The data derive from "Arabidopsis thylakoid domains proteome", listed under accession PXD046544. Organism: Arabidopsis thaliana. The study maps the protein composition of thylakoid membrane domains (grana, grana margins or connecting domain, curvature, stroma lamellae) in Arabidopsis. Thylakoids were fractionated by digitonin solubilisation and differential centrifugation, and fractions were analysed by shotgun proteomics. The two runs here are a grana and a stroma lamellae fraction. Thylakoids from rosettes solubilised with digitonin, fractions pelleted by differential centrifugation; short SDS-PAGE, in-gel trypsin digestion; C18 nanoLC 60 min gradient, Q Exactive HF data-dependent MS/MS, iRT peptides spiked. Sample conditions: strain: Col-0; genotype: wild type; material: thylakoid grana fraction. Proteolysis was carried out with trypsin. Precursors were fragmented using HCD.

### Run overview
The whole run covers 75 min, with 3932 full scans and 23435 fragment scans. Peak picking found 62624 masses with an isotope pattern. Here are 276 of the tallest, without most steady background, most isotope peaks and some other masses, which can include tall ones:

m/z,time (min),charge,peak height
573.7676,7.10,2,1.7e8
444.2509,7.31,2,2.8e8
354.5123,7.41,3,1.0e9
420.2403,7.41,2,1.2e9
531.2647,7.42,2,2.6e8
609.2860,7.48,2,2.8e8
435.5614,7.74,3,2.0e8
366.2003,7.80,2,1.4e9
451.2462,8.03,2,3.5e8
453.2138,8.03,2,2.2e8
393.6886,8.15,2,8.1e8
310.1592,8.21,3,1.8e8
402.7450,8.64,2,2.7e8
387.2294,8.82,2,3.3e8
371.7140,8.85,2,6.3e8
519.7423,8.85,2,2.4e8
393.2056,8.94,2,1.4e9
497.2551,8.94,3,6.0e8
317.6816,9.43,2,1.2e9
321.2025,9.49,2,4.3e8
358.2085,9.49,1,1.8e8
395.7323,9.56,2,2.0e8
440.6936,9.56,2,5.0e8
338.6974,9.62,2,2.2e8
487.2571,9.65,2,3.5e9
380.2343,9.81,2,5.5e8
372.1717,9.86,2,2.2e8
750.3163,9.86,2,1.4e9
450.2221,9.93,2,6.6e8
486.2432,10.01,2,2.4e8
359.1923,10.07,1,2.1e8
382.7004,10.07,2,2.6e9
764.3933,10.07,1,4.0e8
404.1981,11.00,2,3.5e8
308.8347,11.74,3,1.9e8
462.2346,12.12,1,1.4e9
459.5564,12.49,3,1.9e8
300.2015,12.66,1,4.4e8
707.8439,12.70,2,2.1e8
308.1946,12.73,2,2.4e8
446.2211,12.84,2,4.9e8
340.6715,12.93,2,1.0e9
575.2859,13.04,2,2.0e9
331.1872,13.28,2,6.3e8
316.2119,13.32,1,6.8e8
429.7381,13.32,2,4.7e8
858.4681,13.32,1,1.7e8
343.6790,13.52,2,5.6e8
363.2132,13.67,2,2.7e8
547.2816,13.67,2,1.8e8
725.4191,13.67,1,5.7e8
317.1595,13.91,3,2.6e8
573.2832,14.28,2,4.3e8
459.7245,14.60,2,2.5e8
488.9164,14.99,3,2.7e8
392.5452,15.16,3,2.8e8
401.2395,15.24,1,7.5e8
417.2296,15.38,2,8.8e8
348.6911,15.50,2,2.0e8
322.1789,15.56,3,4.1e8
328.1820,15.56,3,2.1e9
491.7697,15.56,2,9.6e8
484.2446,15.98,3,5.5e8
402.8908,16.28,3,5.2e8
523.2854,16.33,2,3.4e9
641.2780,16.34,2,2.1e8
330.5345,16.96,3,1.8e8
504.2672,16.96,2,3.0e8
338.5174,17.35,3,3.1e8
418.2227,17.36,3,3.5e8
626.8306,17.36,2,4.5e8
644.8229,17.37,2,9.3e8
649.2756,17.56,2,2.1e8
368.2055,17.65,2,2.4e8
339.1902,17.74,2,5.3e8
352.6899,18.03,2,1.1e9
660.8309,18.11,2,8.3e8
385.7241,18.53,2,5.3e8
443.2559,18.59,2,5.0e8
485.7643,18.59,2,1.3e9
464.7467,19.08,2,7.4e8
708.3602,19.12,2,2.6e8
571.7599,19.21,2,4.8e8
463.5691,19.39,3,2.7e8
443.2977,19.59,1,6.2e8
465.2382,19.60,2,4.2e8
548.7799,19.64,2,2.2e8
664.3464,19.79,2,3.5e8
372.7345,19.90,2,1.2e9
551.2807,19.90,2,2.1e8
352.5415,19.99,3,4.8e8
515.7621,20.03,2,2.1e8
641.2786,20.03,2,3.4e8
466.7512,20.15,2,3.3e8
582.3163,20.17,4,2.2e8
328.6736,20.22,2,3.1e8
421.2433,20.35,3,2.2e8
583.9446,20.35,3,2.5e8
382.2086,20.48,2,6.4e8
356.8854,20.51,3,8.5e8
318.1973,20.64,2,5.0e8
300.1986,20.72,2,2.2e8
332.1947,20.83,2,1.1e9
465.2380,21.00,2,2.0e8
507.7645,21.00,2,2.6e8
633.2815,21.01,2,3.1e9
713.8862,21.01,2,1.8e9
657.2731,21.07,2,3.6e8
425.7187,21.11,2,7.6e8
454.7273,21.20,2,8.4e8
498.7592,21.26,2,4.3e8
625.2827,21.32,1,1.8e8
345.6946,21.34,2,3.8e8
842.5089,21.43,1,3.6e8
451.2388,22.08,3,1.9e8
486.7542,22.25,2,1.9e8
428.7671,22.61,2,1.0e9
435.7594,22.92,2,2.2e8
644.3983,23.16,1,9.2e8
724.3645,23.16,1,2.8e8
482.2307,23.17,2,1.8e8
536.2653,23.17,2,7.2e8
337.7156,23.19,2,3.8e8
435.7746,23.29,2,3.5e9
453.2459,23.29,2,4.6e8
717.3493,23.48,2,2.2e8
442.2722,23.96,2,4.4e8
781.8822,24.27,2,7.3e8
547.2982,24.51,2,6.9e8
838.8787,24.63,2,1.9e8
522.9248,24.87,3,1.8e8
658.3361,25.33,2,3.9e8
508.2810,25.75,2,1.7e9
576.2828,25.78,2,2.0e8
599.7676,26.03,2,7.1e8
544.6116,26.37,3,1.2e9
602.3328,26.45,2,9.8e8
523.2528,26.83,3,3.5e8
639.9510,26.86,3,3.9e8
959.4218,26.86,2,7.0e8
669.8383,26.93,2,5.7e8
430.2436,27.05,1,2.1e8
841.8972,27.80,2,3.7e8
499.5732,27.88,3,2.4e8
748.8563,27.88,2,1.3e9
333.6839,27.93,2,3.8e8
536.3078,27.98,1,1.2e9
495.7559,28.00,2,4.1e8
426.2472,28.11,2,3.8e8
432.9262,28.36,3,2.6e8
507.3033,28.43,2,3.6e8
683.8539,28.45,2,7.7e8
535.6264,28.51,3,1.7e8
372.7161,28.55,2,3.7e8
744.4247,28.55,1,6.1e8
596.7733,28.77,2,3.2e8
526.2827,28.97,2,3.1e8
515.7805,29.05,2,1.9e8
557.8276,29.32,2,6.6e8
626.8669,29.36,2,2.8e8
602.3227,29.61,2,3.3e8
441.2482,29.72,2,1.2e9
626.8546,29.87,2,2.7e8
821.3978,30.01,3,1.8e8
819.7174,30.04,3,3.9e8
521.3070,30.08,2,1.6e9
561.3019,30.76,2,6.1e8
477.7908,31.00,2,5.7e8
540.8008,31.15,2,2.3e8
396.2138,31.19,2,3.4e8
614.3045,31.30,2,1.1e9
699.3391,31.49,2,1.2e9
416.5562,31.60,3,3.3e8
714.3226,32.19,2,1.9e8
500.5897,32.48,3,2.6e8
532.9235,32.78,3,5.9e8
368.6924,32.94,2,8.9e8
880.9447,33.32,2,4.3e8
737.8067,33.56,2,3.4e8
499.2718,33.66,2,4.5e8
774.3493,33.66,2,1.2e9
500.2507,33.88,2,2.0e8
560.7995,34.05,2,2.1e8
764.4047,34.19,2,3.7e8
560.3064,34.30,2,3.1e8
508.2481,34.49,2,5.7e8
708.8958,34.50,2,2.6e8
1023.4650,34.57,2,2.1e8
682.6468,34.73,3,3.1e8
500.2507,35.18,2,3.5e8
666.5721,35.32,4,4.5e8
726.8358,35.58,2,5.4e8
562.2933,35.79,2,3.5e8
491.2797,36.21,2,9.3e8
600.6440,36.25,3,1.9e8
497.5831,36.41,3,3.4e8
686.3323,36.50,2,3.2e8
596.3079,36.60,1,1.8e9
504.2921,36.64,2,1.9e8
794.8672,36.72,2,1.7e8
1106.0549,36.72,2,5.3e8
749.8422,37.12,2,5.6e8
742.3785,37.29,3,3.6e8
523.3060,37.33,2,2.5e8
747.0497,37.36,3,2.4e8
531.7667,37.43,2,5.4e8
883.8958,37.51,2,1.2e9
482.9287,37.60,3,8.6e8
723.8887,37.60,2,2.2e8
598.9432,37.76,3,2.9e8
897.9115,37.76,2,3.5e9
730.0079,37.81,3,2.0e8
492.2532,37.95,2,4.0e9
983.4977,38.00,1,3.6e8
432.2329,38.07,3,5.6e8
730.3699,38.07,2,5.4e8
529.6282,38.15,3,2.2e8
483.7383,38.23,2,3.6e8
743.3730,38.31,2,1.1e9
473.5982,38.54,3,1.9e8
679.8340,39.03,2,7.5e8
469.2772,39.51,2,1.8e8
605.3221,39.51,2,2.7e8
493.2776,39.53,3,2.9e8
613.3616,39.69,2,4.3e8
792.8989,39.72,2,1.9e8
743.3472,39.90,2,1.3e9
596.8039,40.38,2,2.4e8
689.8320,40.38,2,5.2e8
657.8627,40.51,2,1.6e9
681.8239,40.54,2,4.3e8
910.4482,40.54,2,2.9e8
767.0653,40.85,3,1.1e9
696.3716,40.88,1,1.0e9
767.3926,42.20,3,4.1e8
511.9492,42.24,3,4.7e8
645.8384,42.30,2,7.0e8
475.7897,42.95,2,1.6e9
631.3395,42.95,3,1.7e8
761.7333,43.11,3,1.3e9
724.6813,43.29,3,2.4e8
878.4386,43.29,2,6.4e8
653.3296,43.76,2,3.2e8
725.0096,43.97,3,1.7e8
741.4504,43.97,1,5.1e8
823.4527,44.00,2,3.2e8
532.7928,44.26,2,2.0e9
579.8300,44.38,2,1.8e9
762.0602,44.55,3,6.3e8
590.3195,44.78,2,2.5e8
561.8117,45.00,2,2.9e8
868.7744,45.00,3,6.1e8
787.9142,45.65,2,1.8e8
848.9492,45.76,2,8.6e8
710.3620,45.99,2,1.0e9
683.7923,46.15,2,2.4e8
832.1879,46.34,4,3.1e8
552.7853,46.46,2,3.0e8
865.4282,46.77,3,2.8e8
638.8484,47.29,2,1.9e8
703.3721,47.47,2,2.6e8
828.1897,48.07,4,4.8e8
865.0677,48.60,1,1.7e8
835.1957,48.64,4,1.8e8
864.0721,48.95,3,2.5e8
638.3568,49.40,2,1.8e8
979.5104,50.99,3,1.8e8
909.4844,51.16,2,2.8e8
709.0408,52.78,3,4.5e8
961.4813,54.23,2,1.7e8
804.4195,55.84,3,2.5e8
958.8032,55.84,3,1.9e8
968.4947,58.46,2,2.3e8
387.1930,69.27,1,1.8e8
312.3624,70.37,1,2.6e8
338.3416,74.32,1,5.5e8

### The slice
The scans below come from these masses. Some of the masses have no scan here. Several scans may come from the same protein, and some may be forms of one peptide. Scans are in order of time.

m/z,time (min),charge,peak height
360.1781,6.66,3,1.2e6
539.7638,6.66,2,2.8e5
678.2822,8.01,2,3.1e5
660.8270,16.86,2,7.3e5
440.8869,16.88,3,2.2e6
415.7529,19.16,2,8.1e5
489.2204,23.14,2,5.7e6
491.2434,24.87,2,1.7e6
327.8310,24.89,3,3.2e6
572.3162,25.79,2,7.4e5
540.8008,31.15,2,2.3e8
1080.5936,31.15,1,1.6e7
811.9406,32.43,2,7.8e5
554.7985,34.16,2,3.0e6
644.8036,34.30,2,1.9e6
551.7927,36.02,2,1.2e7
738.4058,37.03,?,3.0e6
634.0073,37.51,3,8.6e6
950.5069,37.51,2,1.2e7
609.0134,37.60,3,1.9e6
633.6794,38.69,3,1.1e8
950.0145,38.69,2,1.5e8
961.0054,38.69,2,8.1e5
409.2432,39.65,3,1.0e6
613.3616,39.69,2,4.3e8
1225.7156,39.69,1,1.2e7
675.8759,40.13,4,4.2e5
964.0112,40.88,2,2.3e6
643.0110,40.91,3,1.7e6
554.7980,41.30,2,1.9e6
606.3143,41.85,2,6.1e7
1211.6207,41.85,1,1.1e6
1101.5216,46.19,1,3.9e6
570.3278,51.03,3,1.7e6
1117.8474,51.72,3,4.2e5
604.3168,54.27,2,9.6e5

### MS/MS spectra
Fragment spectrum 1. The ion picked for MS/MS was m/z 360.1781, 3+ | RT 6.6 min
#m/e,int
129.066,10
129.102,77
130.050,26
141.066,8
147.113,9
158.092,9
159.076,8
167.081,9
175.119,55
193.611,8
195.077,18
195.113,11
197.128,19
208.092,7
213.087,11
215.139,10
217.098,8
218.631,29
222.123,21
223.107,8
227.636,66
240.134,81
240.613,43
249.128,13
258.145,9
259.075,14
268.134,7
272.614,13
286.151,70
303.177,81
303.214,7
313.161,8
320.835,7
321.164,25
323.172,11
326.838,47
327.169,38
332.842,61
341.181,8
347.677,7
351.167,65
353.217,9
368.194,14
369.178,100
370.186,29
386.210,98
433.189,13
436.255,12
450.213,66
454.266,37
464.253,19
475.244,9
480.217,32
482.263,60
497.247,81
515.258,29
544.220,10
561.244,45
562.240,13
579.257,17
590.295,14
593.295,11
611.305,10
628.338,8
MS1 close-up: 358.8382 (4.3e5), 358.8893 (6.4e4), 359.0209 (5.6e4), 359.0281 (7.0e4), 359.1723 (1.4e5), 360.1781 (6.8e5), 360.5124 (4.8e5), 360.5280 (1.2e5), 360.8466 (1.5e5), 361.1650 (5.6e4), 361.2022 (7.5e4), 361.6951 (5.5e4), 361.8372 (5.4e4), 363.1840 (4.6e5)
Best candidate: EKEIEM(+15.99)QR
Match confidence: confident
Runners-up: none close
Protein: Polyprotein of EF-Ts, chloroplastic (PETs, Q9SZD6)
Explained peaks: 369.178 is b3-H2O; 240.134 is b2-H2O; 303.177 is y2; 286.151 is y2-NH3; 450.213 is y3; 482.263 is b4-H2O; 175.119 is y1; 561.244 is y4-H2O; 515.258 is y4-CH4SO; 579.257 is y4; 433.189 is y3-NH3; 611.305 is b5-H2O; 258.145 is b2; 158.092 is y1-NH3; 475.244 is y7++; 217.098 is y3-NH3++; 628.338 is y5-CH4SO

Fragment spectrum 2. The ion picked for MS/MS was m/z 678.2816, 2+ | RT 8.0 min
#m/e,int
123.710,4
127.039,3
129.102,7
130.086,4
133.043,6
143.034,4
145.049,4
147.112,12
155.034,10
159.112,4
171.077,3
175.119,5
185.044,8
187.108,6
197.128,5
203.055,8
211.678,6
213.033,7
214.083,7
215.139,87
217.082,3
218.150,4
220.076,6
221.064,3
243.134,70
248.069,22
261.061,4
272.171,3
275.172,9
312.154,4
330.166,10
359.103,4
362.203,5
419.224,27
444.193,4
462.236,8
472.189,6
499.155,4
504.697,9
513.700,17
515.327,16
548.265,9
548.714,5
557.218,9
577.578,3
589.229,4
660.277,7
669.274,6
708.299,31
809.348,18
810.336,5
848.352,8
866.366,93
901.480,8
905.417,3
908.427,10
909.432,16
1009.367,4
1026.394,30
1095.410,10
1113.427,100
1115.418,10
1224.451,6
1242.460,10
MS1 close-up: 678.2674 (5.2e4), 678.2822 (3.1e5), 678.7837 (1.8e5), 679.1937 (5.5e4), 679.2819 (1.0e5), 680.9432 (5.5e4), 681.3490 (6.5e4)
Best candidate: LESC(+57.02)GTC(+57.02)EGSGAK
Match confidence: confident
Runners-up: none close
Protein: Chaperone protein dnaJ A6, chloroplastic (DJA6, Q9SJZ7)
Explained peaks: 1113.427 is y11; 866.366 is y9; 215.139 is a2; 243.134 is b2; 708.299 is y7; 1026.394 is y10; 419.224 is y5; 248.069 is int SC(+57.02); 809.348 is y8; 513.700 is y10++; 147.112 is y1; 1095.410 is y11-H2O; 330.166 is b3; 1242.460 is y12; 504.697 is y10-H2O++; 548.265 is y6; 275.172 is y3; 557.218 is y11++; 848.352 is y9-H2O; 129.102 is y1-H2O; 669.274 is precursor-H2O++; 133.043 is imm(C(cam)); 220.076 is int SC(+57.02)-CO; 1224.451 is y12-H2O; 472.189 is b4-H2O; 362.203 is y4; 312.154 is b3-H2O; 130.086 is y1-NH3; 218.150 is y2; 1009.367 is y10-NH3; 217.082 is int ES

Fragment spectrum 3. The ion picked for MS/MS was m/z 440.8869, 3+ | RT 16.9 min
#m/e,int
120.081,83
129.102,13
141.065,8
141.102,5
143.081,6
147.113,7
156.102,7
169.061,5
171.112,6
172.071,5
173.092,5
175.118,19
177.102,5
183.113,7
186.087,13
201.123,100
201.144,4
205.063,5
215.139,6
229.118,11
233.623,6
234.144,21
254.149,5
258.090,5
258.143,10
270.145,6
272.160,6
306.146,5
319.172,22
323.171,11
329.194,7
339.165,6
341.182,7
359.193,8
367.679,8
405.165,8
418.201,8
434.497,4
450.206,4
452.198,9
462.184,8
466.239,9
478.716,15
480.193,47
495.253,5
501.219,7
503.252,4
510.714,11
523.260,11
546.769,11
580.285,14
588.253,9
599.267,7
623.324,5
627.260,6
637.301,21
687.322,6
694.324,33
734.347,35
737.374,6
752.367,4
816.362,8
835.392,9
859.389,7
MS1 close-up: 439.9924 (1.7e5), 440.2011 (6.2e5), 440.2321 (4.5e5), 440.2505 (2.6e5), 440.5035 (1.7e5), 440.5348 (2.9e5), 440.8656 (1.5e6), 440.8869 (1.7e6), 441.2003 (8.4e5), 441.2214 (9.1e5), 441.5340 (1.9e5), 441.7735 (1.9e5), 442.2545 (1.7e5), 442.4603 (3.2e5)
Best candidate: DISGLTPC(+57.02)KDSK
Match confidence: confident
Runners-up: none close
Protein: Photosystem I reaction center subunit III, chloroplastic (PSAF, Q9SHE8)
Explained peaks: 201.123 is a2; 734.347 is y6; 637.301 is y5; 234.144 is y2; 129.102 is y1-H2O; 546.769 is y10++; 229.118 is b2; 258.143 is int ISG; 835.392 is y7; 359.193 is int SGLT; 367.679 is y6++; 418.201 is y7++; 147.113 is y1; 272.160 is int GLT; 254.149 is int GLT-H2O; 503.252 is y9++

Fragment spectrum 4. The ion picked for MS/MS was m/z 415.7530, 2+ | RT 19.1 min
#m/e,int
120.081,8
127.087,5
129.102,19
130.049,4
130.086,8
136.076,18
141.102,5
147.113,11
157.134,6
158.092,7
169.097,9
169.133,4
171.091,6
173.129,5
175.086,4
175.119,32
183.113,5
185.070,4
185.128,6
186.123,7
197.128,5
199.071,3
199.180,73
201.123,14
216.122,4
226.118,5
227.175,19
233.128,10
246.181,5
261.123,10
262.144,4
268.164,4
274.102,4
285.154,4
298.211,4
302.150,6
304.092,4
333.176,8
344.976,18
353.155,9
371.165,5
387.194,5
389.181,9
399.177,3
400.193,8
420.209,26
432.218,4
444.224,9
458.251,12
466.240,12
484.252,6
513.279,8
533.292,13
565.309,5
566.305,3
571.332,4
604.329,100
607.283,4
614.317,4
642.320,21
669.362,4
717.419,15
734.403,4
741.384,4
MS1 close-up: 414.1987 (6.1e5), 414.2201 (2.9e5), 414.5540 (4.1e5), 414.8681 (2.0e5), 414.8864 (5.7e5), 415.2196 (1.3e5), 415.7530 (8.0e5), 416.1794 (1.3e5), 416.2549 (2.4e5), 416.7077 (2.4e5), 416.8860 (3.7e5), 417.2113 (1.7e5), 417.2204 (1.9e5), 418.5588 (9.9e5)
Best candidate: LIAISGEK
Match confidence: confident
Runners-up: none close
Protein: Photosystem I reaction center subunit III, chloroplastic (PSAF, Q9SHE8)
Explained peaks: 604.329 is y6; 199.180 is a2; 420.209 is y4; 129.102 is y1-H2O; 227.175 is b2; 717.419 is y7; 201.123 is int IS; 533.292 is y5; 147.113 is y1; 333.176 is y3; 130.086 is y1-NH3; 157.134 is int IA-CO; 185.128 is int IA; 183.113 is int IS-H2O; 173.129 is int IS-CO; 298.211 is b3; 274.102 is int SGE

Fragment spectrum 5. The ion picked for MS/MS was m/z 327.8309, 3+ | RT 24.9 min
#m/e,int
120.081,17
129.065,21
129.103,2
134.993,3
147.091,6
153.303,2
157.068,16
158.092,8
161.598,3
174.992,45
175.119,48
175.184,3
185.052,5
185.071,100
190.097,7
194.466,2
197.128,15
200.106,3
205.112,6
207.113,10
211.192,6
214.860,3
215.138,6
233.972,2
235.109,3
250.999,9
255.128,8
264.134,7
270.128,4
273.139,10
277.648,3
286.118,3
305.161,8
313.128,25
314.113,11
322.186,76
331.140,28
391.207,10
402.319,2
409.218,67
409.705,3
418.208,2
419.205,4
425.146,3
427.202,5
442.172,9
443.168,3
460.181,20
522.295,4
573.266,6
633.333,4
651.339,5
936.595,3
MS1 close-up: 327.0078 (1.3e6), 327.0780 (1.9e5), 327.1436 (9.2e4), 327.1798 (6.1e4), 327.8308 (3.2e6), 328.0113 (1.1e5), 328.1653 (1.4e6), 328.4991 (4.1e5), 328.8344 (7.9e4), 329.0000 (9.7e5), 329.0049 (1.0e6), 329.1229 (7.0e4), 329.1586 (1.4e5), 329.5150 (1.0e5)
Best candidate: C(+57.02)IGELSFR
Match confidence: probable
Runners-up: none close
Protein: Autophagy-related protein 18a (ATG18A, Q93VB2)
Explained peaks: 322.186 is y2; 409.218 is y3; 175.119 is y1; 331.140 is b3; 313.128 is b3-H2O; 460.181 is b4; 120.081 is imm(F); 391.207 is y3-H2O; 442.172 is b4-H2O; 158.092 is y1-NH3; 305.161 is y2-NH3; 573.266 is b5; 205.112 is y3++; 651.339 is y5; 633.333 is y5-H2O; 522.295 is y4; 161.598 is y2++

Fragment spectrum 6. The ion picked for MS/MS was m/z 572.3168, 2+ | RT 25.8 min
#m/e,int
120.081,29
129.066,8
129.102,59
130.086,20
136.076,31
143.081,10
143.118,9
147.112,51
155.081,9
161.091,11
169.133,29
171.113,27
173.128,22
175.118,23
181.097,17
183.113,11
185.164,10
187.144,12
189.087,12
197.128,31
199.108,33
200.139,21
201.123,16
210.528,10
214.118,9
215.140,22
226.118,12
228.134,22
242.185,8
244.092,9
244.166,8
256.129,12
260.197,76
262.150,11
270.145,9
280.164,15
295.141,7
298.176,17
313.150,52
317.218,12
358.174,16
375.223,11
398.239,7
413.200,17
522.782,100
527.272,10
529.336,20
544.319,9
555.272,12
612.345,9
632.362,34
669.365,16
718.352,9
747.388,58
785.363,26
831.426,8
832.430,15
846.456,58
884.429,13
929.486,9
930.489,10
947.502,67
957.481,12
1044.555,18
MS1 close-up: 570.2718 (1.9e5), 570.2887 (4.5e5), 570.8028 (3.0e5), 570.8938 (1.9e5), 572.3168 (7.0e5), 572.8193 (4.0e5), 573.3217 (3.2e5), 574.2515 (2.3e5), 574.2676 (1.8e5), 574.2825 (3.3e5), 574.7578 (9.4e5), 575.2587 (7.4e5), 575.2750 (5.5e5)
Best candidate: VPTVDGTVDLK
Match confidence: confident
Runners-up: none close
Protein: Chaperone protein dnaJ A6, chloroplastic (DJA6, Q9SJZ7)
Explained peaks: 522.782 is y10++; 260.197 is y2; 947.502 is y9; 129.102 is y1-H2O; 747.388 is y7; 846.456 is y8; 147.112 is y1; 632.362 is y6; 199.108 is int PT; 197.128 is b2; 169.133 is a2; 171.113 is int PT-CO; 173.128 is int TV-CO; 130.086 is y1-NH3; 1044.555 is y10; 298.176 is b3; 413.200 is int PTVD; 181.097 is int PT-H2O; 201.123 is int TV; 280.164 is b3-H2O; 884.429 is b9; 183.113 is int TV-H2O; 375.223 is y3; 930.489 is y9-H2O isotope; 929.486 is y9-H2O; 242.185 is y2-H2O

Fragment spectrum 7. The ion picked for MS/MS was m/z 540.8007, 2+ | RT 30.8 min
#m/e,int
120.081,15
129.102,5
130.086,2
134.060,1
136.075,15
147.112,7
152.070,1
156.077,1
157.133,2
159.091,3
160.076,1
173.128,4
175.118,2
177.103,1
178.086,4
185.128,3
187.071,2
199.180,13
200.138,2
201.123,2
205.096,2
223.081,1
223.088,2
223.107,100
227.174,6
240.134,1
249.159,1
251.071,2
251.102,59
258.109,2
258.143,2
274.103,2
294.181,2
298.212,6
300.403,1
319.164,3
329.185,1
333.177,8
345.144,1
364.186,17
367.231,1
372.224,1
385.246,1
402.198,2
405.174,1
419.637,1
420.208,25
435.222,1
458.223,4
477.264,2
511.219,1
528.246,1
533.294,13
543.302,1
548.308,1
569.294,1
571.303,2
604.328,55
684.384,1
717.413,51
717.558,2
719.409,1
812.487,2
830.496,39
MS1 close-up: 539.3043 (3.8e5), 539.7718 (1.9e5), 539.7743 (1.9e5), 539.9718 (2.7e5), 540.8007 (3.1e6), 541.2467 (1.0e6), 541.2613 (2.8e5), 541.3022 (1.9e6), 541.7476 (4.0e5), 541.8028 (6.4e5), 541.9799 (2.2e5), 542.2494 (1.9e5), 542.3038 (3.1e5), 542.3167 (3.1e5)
Relative to scan 4, the neutral mass is about 250.10 Da heavier. Shared peaks include that scan's y1, y3, y4, y5, y6 and y7. Moved by the same mass: that scan's b3 to 548.308 (b5 here).
Best candidate: SYLIAISGEK
Match confidence: confident
Runners-up: none close
Protein: Photosystem I reaction center subunit III, chloroplastic (PSAF, Q9SHE8)
Explained peaks: 223.107 is a2; 251.102 is b2; 604.328 is y6; 717.413 is y7; 830.496 is y8; 420.208 is y4; 364.186 is b3; 136.075 is imm(Y); 199.180 is int LI-CO; 533.294 is y5; 333.177 is y3; 147.112 is y1; 298.212 is int LIA; 227.174 is int LI; 129.102 is y1-H2O; 173.128 is int IS-CO; 185.128 is int IA; 187.071 is int GE; 130.086 is y1-NH3; 201.123 is int IS; 258.143 is y2-H2O; 157.133 is int IA-CO; 812.487 is y8-H2O; 402.198 is y4-H2O; 274.103 is int SGE; 385.246 is int IAIS; 548.308 is b5

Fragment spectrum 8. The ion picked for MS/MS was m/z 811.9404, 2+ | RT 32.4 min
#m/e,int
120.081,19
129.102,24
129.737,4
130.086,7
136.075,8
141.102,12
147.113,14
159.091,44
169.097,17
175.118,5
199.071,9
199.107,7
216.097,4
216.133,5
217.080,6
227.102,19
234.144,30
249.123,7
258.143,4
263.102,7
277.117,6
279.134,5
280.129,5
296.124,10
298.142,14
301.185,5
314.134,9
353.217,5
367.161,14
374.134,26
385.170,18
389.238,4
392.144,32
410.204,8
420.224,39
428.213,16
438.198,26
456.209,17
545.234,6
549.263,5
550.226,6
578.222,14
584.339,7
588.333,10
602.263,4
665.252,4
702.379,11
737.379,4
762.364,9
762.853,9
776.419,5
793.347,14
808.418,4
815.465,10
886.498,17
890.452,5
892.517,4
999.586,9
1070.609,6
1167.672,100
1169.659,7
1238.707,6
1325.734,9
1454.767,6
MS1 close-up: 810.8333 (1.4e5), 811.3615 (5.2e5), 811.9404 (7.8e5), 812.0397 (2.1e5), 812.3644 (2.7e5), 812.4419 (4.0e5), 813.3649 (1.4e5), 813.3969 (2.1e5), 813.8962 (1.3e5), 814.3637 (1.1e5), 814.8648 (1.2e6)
Best candidate: APESAPALALNAQIEK
Match confidence: confident
Runners-up: none close
Protein: Photosystem I reaction center subunit III, chloroplastic (PSAF, Q9SHE8)
Explained peaks: 1167.672 is y11; 438.198 is b5-H2O; 129.102 is y1-H2O; 227.102 is int PE; 385.170 is b4; 456.209 is b5; 169.097 is b2; 886.498 is y8; 428.213 is a5; 367.161 is b4-H2O; 147.113 is y1; 298.142 is b3; 141.102 is a2; 702.379 is y6; 296.124 is int PES-H2O; 588.333 is y5; 815.465 is y7; 999.586 is y9; 1325.734 is y13; 314.134 is int PES; 199.071 is int ES-H2O; 199.107 is int PE-CO; 584.339 is y11++; 130.086 is y1-NH3; 1454.767 is y14; 1238.707 is y12; 217.080 is int ES; 1070.609 is y10; 353.217 is int APAL; 280.129 is b3-H2O; 776.419 is y15++; 389.238 is y3; 808.418 is b9; 737.379 is b8; 258.143 is y2-H2O

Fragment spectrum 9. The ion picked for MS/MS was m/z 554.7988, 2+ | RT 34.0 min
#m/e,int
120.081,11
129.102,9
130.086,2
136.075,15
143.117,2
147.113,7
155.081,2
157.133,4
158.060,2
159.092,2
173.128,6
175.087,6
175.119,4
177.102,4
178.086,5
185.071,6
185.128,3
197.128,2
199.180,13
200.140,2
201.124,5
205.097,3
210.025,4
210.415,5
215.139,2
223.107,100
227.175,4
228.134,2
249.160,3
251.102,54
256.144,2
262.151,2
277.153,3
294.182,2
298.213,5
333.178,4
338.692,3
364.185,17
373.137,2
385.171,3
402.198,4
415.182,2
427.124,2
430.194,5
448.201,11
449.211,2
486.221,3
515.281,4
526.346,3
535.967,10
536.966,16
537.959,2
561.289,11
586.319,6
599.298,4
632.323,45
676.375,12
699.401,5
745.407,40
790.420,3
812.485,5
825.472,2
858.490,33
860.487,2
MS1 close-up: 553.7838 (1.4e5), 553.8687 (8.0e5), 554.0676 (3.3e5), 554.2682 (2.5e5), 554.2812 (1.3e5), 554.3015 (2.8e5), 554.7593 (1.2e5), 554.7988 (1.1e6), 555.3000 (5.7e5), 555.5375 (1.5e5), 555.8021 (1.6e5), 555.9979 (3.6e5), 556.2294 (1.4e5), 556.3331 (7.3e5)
Compared with scan 7, this peptide measures about 28.00 Da heavier. Recurring here: that scan's b2, b3, y1 and y3. Moved by the same mass: scan 7's y4 to 448.201, y5 to 561.289, y6 to 632.323, y7 to 745.407, y8 to 858.490.
Best candidate: SYLIAIS(+27.99)GEK
Match confidence: probable
Runners-up: none close
Protein: Photosystem I reaction center subunit III, chloroplastic (PSAF, Q9SHE8)
Explained peaks: 223.107 is a2; 251.102 is b2; 632.323 is y6; 745.407 is y7; 858.490 is y8; 364.185 is b3; 136.075 is imm(Y); 199.180 is int LI-CO; 448.201 is y4; 561.289 is y5; 129.102 is y1-H2O; 147.113 is y1; 298.213 is int LIA; 430.194 is y4-H2O; 333.178 is y3; 227.175 is int LI; 157.133 is int IA-CO; 185.128 is int IA; 249.160 is int YL-CO; 277.153 is int YL; 130.086 is y1-NH3; 415.182 is int IS(+27.99)GE

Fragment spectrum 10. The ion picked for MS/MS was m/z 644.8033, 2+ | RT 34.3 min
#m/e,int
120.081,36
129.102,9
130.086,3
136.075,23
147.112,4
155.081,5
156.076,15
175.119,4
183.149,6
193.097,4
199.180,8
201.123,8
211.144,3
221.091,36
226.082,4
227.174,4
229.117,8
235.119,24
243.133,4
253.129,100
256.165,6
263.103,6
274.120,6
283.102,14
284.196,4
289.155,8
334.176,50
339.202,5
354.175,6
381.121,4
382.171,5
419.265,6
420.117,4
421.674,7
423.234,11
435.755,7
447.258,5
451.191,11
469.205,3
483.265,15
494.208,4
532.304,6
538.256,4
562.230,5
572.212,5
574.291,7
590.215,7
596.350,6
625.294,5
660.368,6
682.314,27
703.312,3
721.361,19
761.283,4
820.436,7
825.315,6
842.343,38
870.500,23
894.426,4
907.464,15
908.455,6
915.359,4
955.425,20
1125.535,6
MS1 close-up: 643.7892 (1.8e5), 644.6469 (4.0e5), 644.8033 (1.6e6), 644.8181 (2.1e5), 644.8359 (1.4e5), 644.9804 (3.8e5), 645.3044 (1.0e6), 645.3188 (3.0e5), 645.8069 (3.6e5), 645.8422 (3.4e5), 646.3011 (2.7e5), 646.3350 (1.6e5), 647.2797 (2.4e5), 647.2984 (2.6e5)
Best candidate: YGLLC(+57.02)GSDGLPH
Match confidence: confident
Runners-up: none close
Protein: Photosystem I reaction center subunit III, chloroplastic (PSAF, Q9SHE8)
Explained peaks: 253.129 is y2; 334.176 is b3; 842.343 is y8; 221.091 is b2; 682.314 is y7; 235.119 is y2-H2O; 136.075 is imm(Y); 955.425 is y9; 156.076 is y1; 423.234 is y4; 199.180 is int LL-CO; 421.674 is y8++; 419.265 is a4; 183.149 is int LP-CO; 1125.535 is y11; 274.120 is int LC(+57.02); 625.294 is y6; 447.258 is b4; 193.097 is a2; 538.256 is y5; 227.174 is int LL; 420.117 is int C(+57.02)GSD; 284.196 is int GLL; 211.144 is int LP

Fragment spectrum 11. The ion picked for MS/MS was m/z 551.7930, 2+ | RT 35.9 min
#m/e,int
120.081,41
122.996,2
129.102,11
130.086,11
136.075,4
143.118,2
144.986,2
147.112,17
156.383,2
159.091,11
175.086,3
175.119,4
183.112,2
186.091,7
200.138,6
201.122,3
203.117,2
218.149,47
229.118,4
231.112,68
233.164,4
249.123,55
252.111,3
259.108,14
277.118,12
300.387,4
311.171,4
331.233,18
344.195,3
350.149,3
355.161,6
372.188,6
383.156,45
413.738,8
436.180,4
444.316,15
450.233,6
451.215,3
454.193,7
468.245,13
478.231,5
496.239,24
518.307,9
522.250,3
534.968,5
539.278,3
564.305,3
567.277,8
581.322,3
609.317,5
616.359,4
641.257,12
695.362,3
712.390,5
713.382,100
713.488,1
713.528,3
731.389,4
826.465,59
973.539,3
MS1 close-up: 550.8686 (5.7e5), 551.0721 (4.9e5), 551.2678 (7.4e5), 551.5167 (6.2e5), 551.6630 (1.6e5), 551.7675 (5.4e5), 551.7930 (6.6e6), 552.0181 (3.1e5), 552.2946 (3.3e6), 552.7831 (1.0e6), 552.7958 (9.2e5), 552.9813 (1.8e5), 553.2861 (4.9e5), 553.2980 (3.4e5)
Best candidate: EFLN(-17.03)GDLIAK
Match confidence: likely
Runners-up: none close
Protein: Photosystem I reaction center subunit III, chloroplastic (PSAF, Q9SHE8), if the peptide is right
Explained peaks: 713.382 is y7; 826.465 is y8; 249.123 is a2; 218.149 is y2; 383.156 is int LN(-17.03)GD; 120.081 is imm(F); 331.233 is y3; 147.112 is y1; 444.316 is y4; 259.108 is b2-H2O; 641.257 is b6-H2O; 277.118 is b2; 129.102 is y1-H2O; 130.086 is y1-NH3; 413.738 is y8++; 372.188 is b3-H2O; 200.138 is y2-H2O; 229.118 is int DL; 616.359 is y6; 973.539 is y9; 201.122 is y2-NH3

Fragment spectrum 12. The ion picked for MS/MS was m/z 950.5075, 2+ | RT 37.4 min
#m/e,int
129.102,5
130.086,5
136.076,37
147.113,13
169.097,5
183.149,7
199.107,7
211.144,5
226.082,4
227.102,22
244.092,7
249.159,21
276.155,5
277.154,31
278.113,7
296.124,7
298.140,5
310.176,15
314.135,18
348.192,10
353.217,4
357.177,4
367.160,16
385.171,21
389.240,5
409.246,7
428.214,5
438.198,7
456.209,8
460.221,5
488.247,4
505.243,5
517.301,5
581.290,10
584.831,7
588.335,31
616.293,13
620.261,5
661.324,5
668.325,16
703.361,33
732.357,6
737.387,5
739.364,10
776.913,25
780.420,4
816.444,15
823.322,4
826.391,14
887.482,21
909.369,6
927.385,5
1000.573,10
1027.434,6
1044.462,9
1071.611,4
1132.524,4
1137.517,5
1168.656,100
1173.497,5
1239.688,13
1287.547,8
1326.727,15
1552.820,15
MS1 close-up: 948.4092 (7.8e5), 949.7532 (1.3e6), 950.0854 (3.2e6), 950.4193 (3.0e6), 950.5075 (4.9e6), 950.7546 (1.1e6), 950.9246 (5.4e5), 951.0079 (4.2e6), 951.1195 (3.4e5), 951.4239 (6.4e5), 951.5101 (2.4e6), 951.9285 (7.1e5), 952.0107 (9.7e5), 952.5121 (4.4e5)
Relative to scan 8, the neutral mass is about 277.13 Da heavier. Shared peaks include that scan's y1, y3 and y5.
Best candidate: LYAPESAPALALN(+0.98)AQIEK
Match confidence: confident
Runners-up: none close
Protein: Photosystem I reaction center subunit III, chloroplastic (PSAF, Q9SHE8)
Explained peaks: 1168.656 is y11; 136.076 is imm(Y); 703.361 is y6; 277.154 is b2; 588.335 is y5; 776.913 is y15++; 227.102 is int PE; 887.482 is y8; 385.171 is int APES; 249.159 is a2; 314.135 is int PES; 816.444 is y7; 1552.820 is y15; 1326.727 is y13; 147.113 is y1; 1239.688 is y12; 1000.573 is y9; 348.192 is b3; 199.107 is int PE-CO; 584.831 is y11++; 296.124 is int PES-H2O; 732.357 is b7; 130.086 is y1-NH3; 276.155 is y2; 517.301 is y4; 298.140 is int APE; 389.240 is y3; 661.324 is b6; 428.214 is int LN(+0.98)AQ; 129.102 is y1-H2O; 169.097 is int AP; 1071.611 is y10; 353.217 is int APAL

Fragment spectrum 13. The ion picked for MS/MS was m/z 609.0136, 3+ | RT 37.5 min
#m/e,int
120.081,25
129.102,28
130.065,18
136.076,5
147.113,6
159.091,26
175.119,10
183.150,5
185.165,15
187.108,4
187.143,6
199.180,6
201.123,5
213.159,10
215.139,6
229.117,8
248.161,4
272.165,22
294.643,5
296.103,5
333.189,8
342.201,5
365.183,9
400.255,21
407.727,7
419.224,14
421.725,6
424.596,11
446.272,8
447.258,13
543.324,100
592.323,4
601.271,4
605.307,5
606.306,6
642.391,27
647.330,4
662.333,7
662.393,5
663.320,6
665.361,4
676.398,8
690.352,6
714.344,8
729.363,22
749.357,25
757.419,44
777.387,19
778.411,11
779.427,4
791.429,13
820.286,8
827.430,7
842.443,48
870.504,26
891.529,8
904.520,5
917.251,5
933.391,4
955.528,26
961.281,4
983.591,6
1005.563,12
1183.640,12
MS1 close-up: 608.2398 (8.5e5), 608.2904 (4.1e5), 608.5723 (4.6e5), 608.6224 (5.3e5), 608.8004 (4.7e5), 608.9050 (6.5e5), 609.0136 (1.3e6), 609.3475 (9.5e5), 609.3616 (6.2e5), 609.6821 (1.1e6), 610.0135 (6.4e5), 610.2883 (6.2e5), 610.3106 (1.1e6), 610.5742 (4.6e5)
Best candidate: KPAM(+15.99)K(+27.99)EIIIDVPLASR
Match confidence: likely
Runners-up: KP(+15.99)AMK(+27.99)EIIIDVPLASR (unlikely)
These differ only in where the modification sits.
Protein: Photosystem I reaction center subunit III, chloroplastic (PSAF, Q9SHE8)
Explained peaks (best match): 543.324 is y5; 842.443 is b7; 757.419 is y7; 642.391 is y6; 870.504 is y8; 955.528 is b8; 729.363 is b6; 272.165 is y5++; 791.429 is y14-H2O++; 1183.640 is b10; 175.119 is y1; 365.183 is b6++; 714.344 is int PAM(+15.99)K(+27.99)EI; 229.117 is int ID; 446.272 is y4; 333.189 is y3; 891.529 is b8-CH4SO; 421.725 is b7++; 983.591 is y9; 342.201 is int IID; 201.123 is int ID-CO; 592.323 is b10++; 665.361 is b6-CH4SO

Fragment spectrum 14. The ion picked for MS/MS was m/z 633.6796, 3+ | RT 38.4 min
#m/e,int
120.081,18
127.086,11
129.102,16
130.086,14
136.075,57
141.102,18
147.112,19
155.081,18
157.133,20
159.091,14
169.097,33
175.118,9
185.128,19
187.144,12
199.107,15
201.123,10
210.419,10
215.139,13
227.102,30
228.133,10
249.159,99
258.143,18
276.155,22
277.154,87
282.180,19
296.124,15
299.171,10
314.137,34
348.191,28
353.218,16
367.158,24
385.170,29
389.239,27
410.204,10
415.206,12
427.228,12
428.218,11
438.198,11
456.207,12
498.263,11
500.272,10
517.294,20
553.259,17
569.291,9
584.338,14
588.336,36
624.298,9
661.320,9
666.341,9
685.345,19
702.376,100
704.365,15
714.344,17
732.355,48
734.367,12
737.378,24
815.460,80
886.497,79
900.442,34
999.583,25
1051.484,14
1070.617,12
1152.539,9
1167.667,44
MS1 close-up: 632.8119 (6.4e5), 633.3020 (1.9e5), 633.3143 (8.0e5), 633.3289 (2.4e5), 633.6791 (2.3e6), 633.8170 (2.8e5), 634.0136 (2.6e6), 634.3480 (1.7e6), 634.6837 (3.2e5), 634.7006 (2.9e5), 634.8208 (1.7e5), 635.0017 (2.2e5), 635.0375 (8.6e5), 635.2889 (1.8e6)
Compared with scan 12, the neutral mass is about 0.98 Da lighter. The peaks in common include scan 12's b3, b6, b7, y1, y2, y3, y4 and y5. Shifted by that mass: scan 12's y6 to 702.376, y7 to 815.460, y8 to 886.497, y9 to 999.583, y10 to 1070.617.
Best candidate: LYAPESAPALALNAQIEK
Match confidence: confident
Runners-up: none close
Protein: Photosystem I reaction center subunit III, chloroplastic (PSAF, Q9SHE8)
Explained peaks: 702.376 is y6; 249.159 is a2; 277.154 is b2; 815.460 is y7; 886.497 is y8; 136.075 is imm(Y); 732.355 is b7; 1167.667 is y11; 588.336 is y5; 900.442 is b9; 169.097 is int AP; 227.102 is int PE; 385.170 is int APES; 348.191 is b3; 389.239 is y3; 999.583 is y9; 276.155 is y2; 517.294 is y4; 157.133 is int AL-CO; 185.128 is int AL; 282.180 is int PAL; 147.112 is y1; 685.345 is y6-NH3; 258.143 is y2-H2O; 141.102 is int AP-CO; 714.344 is b7-H2O; 553.259 is int PESAPA; 129.102 is y1-H2O; 353.218 is int APAL; 199.107 is int PE-CO; 584.338 is y11++; 130.086 is y1-NH3; 1070.617 is y10; 427.228 is b4-H2O; 228.133 is int LN; 299.171 is int ALN; 500.272 is y4-NH3; 661.320 is b6

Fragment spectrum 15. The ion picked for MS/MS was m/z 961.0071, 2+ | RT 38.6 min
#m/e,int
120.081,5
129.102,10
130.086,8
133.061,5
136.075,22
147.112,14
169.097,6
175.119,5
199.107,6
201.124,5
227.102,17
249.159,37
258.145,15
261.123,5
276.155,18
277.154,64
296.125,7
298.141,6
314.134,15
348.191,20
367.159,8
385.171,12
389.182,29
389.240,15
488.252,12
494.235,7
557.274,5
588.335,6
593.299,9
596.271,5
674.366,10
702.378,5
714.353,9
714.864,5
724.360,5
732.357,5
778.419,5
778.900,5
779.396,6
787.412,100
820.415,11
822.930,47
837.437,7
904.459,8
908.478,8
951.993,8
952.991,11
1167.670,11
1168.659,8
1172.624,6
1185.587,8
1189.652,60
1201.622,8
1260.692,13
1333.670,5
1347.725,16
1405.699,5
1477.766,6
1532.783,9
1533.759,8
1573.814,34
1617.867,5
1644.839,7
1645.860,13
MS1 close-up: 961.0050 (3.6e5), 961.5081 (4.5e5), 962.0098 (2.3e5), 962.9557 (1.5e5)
Best candidate: not identified

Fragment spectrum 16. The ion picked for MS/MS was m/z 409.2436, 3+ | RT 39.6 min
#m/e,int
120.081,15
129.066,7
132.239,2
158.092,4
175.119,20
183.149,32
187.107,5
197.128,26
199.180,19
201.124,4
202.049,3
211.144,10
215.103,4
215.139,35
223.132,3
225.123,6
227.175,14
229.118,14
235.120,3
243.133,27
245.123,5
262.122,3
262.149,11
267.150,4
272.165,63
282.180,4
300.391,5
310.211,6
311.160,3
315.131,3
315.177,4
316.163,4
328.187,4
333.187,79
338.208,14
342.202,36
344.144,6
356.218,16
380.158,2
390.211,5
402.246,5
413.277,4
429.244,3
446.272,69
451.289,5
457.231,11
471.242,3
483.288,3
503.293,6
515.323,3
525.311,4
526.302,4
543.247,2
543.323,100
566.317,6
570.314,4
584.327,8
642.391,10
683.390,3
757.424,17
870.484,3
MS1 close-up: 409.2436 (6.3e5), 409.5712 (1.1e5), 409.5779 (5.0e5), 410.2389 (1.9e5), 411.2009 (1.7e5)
Best candidate: EIIIDVPLASR
Match confidence: confident
Runners-up: none close
Protein: Photosystem I reaction center subunit III, chloroplastic (PSAF, Q9SHE8)
Explained peaks: 543.323 is y5; 333.187 is y3; 446.272 is y4; 272.165 is y5++; 342.202 is int IID; 215.139 is a2; 183.149 is int PL-CO; 243.133 is b2; 197.128 is int VP; 175.119 is y1; 199.180 is int II-CO; 757.424 is y7; 356.218 is b3; 338.208 is b3-H2O; 227.175 is int II; 229.118 is int ID; 262.149 is y2; 211.144 is int PL; 642.391 is y6; 584.327 is b5; 566.317 is b5-H2O; 310.211 is int VPL; 225.123 is b2-H2O; 245.123 is y2-NH3; 187.107 is int DV-CO; 451.289 is b4-H2O; 282.180 is int PLA; 328.187 is int IDV; 525.311 is y5-H2O; 315.177 is y3-H2O; 526.302 is y5-NH3; 201.124 is int ID-CO; 316.163 is y3-NH3; 215.103 is int DV; 158.092 is y1-NH3; 483.288 is y9-H2O++; 429.244 is y4-NH3; 683.390 is b6

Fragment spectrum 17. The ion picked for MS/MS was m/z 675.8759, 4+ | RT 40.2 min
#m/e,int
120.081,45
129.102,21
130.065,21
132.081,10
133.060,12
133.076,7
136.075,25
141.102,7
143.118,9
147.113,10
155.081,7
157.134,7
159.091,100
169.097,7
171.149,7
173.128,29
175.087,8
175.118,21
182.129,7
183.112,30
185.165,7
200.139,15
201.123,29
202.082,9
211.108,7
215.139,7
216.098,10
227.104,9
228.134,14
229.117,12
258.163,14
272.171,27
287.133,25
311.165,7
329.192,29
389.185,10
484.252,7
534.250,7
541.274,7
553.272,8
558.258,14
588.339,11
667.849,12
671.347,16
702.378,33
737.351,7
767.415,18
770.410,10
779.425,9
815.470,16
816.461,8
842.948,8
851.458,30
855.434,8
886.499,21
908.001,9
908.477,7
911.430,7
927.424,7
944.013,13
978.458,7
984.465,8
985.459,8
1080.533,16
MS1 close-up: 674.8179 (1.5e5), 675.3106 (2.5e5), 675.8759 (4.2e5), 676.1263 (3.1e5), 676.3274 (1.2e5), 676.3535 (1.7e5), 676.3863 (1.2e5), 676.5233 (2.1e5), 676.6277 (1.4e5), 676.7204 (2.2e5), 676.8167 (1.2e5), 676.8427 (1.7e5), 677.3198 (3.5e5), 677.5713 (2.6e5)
Best candidate: KLESSLKLYAP(+15.99)ESAPALALNAQIEK
Match confidence: unlikely
Runners-up: none close
Protein: Photosystem I reaction center subunit III, chloroplastic (PSAF, Q9SHE8), if the peptide is right
Explained peaks: 702.378 is y6; 851.458 is b16++; 136.075 is imm(Y); 886.499 is y8; 129.102 is y1-H2O; 767.415 is b14++; 815.470 is y7; 588.339 is y5; 147.113 is y1; 908.001 is b17++; 842.948 is b16-NH3++

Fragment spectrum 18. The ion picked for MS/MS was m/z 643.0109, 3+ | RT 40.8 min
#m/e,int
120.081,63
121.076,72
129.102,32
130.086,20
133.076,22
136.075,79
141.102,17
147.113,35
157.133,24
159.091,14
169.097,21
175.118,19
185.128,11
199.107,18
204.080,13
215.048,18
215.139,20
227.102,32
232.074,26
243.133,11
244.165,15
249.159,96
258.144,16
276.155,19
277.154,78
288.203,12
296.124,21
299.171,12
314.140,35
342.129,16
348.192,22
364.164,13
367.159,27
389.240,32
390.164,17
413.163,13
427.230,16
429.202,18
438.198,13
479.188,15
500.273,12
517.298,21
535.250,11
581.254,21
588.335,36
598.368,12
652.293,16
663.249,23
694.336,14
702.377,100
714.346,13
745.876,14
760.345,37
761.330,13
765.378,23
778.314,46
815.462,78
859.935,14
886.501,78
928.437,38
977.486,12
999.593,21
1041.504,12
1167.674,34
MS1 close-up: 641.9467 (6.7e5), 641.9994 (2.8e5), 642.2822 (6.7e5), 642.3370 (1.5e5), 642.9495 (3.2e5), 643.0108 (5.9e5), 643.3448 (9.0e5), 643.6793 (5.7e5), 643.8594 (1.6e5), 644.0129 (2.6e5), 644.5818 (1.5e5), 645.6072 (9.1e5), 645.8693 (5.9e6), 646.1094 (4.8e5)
Against scan 14, the neutral mass is about 27.99 Da heavier. Shared peaks include that scan's y3, y4, y5, y6, y7, y8, y9 and y11. Moved by the same mass: scan 14's b7 to 760.345, b9 to 928.437.
Best candidate: LYAPES(+27.99)APALALNAQIEK
Match confidence: probable
Runners-up: none close
Protein: Photosystem I reaction center subunit III, chloroplastic (PSAF, Q9SHE8)
Explained peaks: 702.377 is y6; 249.159 is a2; 136.075 is imm(Y); 277.154 is b2; 886.501 is y8; 815.462 is y7; 928.437 is b9; 760.345 is b7; 588.335 is y5; 147.113 is y1; 1167.674 is y11; 129.102 is y1-H2O; 227.102 is int PE; 389.240 is y3; 157.133 is int AL-CO; 348.192 is b3; 169.097 is int AP; 999.593 is y9; 517.298 is y4; 581.254 is int PES(+27.99)APA; 215.139 is int IE-CO; 130.086 is y1-NH3; 276.155 is y2; 199.107 is int PE-CO; 141.102 is int AP-CO; 427.230 is b4-H2O; 258.144 is y2-H2O; 342.129 is int PES(+27.99); 413.163 is int APES(+27.99); 299.171 is int ALN; 500.273 is y4-NH3; 243.133 is int IE; 185.128 is int AL

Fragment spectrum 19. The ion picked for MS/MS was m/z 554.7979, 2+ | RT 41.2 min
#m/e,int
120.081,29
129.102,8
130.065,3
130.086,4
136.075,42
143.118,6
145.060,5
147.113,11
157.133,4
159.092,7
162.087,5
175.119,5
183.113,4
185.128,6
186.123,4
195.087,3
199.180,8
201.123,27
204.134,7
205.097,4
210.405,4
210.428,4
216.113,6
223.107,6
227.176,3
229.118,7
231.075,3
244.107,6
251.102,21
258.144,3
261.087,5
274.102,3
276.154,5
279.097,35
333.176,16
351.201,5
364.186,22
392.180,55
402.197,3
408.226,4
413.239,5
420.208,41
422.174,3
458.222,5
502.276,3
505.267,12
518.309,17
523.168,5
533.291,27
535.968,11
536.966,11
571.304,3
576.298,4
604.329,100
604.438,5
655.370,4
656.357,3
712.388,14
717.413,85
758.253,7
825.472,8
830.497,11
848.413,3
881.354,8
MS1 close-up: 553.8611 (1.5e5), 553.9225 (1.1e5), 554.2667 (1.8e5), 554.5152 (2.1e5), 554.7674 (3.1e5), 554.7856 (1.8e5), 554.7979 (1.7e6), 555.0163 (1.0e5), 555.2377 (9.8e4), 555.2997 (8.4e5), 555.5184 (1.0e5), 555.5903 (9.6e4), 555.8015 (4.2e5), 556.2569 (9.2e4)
Relative to scan 7, the neutral mass is about 27.99 Da heavier. Recurring here: scan 7's y1, y3, y4, y5, y6, y7 and y8. Shifted by that mass: scan 7's b2 to 279.097, b3 to 392.180, b5 to 576.298.
Best candidate: (+27.99)-SYLIAISGEK
Match confidence: likely
Runners-up: S(+27.99)YLIAISGEK (unlikely)
These differ only in where the modification sits.
Protein: Photosystem I reaction center subunit III, chloroplastic (PSAF, Q9SHE8)
Explained peaks (best match): 604.329 is y6; 717.413 is y7; 392.180 is b3; 136.075 is imm(Y); 420.208 is y4; 279.097 is b2; 201.123 is int IS; 533.291 is y5; 364.186 is a3; 251.102 is a2; 333.176 is y3; 505.267 is b4; 830.497 is y8; 147.113 is y1; 129.102 is y1-H2O; 199.180 is int LI-CO; 185.128 is int IA; 145.060 is int SG; 261.087 is b2-H2O; 276.154 is y2; 183.113 is int IS-H2O; 576.298 is b5; 130.086 is y1-NH3; 157.133 is int IA-CO; 274.102 is int SGE; 227.176 is int LI; 258.144 is y2-H2O; 402.197 is y4-H2O

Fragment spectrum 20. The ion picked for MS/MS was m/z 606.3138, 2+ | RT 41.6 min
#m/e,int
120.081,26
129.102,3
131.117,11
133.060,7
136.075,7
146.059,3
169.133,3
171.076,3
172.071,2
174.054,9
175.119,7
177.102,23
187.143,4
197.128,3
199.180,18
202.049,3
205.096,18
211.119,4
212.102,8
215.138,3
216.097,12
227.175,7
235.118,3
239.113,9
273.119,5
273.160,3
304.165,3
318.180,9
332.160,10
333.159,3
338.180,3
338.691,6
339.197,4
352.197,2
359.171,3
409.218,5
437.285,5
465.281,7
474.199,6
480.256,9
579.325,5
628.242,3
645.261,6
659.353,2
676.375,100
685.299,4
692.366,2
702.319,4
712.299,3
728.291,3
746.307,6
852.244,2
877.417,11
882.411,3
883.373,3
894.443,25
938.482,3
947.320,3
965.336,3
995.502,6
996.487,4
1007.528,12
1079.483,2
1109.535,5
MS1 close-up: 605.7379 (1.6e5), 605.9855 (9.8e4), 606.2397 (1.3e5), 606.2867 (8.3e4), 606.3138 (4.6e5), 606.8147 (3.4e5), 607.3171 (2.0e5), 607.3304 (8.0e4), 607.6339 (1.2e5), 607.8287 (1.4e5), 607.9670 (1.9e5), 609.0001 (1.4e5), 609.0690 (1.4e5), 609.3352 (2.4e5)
Best candidate: GFIW(+31.99)PVAAYR
Match confidence: probable
Runners-up: none close
Protein: Photosystem I reaction center subunit III, chloroplastic (PSAF, Q9SHE8)
Explained peaks: 676.375 is y6; 120.081 is imm(F); 894.443 is y7; 177.102 is a2; 205.096 is b2; 1007.528 is y8; 877.417 is y7-NH3; 332.160 is int IW(+31.99); 318.180 is b3; 480.256 is y4; 136.075 is imm(Y); 175.119 is y1; 338.691 is y6++; 579.325 is y5; 409.218 is y3; 338.180 is y2; 169.133 is int PV-CO; 304.165 is int IW(+31.99)-CO; 197.128 is int PV; 659.353 is y6-NH3

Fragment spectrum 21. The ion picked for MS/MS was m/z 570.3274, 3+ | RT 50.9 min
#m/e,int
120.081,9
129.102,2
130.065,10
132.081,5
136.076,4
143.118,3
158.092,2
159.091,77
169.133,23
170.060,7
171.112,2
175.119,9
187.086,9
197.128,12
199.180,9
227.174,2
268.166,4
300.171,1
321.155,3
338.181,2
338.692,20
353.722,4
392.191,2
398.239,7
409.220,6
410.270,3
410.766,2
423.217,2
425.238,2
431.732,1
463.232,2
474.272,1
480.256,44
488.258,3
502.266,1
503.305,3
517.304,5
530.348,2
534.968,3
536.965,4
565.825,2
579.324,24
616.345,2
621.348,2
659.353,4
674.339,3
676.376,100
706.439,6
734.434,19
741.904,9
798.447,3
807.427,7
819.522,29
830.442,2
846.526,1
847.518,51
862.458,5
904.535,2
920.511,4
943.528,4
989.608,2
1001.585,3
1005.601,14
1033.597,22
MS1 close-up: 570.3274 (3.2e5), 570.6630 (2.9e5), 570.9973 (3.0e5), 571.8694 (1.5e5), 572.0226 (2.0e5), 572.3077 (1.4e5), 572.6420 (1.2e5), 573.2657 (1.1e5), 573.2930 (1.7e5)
Against scan 20, this peptide measures about 497.35 Da heavier. Shared peaks include that scan's y1, y2, y3, y4, y5, y6 and y6++.
Best candidate: IIFRGFIWPVAAYR
Match confidence: confident
Runners-up: none close
Protein: Photosystem I reaction center subunit III, chloroplastic (PSAF, Q9SHE8)
Explained peaks: 676.376 is y6; 159.091 is imm(W); 847.518 is b7; 480.256 is y4; 819.522 is a7; 579.324 is y5; 169.133 is int PV-CO; 1033.597 is b8; 338.692 is y6++; 734.434 is b6; 1005.601 is a8; 197.128 is int PV; 175.119 is y1; 199.180 is a2; 120.081 is imm(F); 741.904 is y12++; 706.439 is a6; 409.220 is y3; 862.458 is y7; 517.304 is b8++; 136.076 is imm(Y); 659.353 is y6-NH3; 268.166 is int PVA; 143.118 is int VA-CO; 798.447 is y13++; 321.155 is y2-NH3; 530.348 is b4; 227.174 is b2; 565.825 is b9++; 338.181 is y2; 423.217 is y7-NH3++; 171.112 is int VA; 463.232 is y4-NH3; 158.092 is y1-NH3; 392.191 is y3-NH3; 431.732 is y7++; 502.266 is int PVAAY; 300.171 is int IW

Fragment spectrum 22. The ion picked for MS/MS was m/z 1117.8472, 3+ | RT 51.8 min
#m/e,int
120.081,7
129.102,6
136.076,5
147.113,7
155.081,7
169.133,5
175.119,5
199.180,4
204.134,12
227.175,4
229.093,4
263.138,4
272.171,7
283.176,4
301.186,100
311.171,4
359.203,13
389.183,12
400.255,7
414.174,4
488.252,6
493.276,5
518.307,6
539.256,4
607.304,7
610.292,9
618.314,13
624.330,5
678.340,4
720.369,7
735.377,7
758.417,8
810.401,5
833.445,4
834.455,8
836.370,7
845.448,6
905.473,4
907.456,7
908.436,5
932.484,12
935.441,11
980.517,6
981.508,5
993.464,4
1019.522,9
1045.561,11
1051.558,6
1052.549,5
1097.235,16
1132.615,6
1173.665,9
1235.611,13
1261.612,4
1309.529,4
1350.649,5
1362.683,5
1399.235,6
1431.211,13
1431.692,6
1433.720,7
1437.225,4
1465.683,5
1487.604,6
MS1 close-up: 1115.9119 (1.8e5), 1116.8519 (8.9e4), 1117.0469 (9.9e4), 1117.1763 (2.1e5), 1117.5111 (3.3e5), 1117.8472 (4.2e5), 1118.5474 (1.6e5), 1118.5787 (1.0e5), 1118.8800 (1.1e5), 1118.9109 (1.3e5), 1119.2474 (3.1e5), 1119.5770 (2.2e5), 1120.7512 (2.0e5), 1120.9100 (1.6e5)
Best candidate: no confident match

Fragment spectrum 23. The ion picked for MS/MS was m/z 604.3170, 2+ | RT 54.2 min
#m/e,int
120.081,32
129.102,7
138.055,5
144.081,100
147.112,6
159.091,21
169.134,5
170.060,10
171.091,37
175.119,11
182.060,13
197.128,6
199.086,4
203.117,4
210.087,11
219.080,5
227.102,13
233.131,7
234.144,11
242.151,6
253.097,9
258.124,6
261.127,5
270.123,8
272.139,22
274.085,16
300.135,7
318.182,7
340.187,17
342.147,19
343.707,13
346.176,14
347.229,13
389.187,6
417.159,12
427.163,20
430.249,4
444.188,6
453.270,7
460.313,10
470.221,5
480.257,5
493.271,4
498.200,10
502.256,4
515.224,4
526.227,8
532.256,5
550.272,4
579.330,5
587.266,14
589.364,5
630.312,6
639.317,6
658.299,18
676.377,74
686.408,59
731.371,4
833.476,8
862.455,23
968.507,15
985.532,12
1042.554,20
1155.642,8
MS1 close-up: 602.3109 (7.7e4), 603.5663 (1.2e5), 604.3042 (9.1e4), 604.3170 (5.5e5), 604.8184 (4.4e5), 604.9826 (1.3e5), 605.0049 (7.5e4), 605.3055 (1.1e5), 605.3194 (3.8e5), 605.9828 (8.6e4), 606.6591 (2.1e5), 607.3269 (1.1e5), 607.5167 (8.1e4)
Compared with scan 20, the neutral mass is about 3.99 Da lighter. Recurring here: that scan's y1, y4, y5 and y6.
Best candidate: (+27.99)-GFIWPVAAYR
Match confidence: likely
Runners-up: none close
Protein: Photosystem I reaction center subunit III, chloroplastic (PSAF, Q9SHE8), if the peptide is right
Explained peaks: 676.377 is y6; 120.081 is imm(F); 862.455 is y7; 159.091 is imm(W); 346.176 is b3; 175.119 is y1; 318.182 is a3; 242.151 is int VAA; 480.257 is y4; 532.256 is b4; 579.330 is y5

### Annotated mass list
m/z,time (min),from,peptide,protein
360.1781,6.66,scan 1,EKEIEM(+15.99)QR,PETs
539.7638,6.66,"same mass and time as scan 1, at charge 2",EKEIEM(+15.99)QR,PETs
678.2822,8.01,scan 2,LESC(+57.02)GTC(+57.02)EGSGAK,DJA6
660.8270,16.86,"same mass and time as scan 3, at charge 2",DISGLTPC(+57.02)KDSK,PSAF
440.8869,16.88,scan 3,DISGLTPC(+57.02)KDSK,PSAF
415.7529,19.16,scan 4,LIAISGEK,PSAF
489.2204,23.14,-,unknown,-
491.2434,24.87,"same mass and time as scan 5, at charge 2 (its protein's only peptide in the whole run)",C(+57.02)IGELSFR,ATG18A (rests on one peptide)
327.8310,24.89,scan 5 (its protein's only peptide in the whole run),C(+57.02)IGELSFR,ATG18A (rests on one peptide)
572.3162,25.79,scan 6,VPTVDGTVDLK,DJA6
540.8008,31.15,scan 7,SYLIAISGEK,PSAF
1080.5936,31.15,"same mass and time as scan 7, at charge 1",SYLIAISGEK,PSAF
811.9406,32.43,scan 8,APESAPALALNAQIEK,PSAF
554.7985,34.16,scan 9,SYLIAIS(+27.99)GEK,PSAF
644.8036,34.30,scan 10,YGLLC(+57.02)GSDGLPH,PSAF
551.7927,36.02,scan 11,EFLN(-17.03)GDLIAK (uncertain),"PSAF, if the peptide is right"
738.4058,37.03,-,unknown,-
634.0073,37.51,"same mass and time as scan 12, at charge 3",LYAPESAPALALN(+0.98)AQIEK,PSAF
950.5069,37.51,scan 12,LYAPESAPALALN(+0.98)AQIEK,PSAF
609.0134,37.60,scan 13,KPAM(+15.99)K(+27.99)EIIIDVPLASR (site uncertain),PSAF
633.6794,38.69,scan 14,LYAPESAPALALNAQIEK,PSAF
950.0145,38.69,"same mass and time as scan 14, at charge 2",LYAPESAPALALNAQIEK,PSAF
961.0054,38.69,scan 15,unknown,-
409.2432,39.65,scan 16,EIIIDVPLASR,PSAF
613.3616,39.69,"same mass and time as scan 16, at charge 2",EIIIDVPLASR,PSAF
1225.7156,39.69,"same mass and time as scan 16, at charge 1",EIIIDVPLASR,PSAF
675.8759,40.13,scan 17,KLESSLKLYAP(+15.99)ESAPALALNAQIEK (only a guess),"PSAF, if the peptide is right"
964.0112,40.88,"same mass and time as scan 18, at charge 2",LYAPES(+27.99)APALALNAQIEK,PSAF
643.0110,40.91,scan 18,LYAPES(+27.99)APALALNAQIEK,PSAF
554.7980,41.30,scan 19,(+27.99)-SYLIAISGEK (site uncertain),PSAF
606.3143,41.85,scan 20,GFIW(+31.99)PVAAYR,PSAF
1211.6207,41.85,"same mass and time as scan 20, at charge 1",GFIW(+31.99)PVAAYR,PSAF
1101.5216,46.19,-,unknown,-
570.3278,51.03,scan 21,IIFRGFIWPVAAYR,PSAF
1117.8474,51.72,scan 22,unknown,-
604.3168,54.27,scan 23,(+27.99)-GFIWPVAAYR (uncertain),"PSAF, if the peptide is right"

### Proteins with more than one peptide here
- Scans 2 and 6: 2 peptides of Chaperone protein dnaJ A6, chloroplastic (DJA6, Q9SJZ7). These scans cover residues 221-233 and 365-375 of its 442 residues.
- Scans 3, 4, 7, 8, 9, 10, 12, 13, 14, 16, 18, 19, 20 and 21: 10 peptides of Photosystem I reaction center subunit III, chloroplastic (PSAF, Q9SHE8). These scans cover residues 68-79, 98-115, 126-137 and 170-209 of its 221 residues. Scans 11, 17 and 23 may belong here too.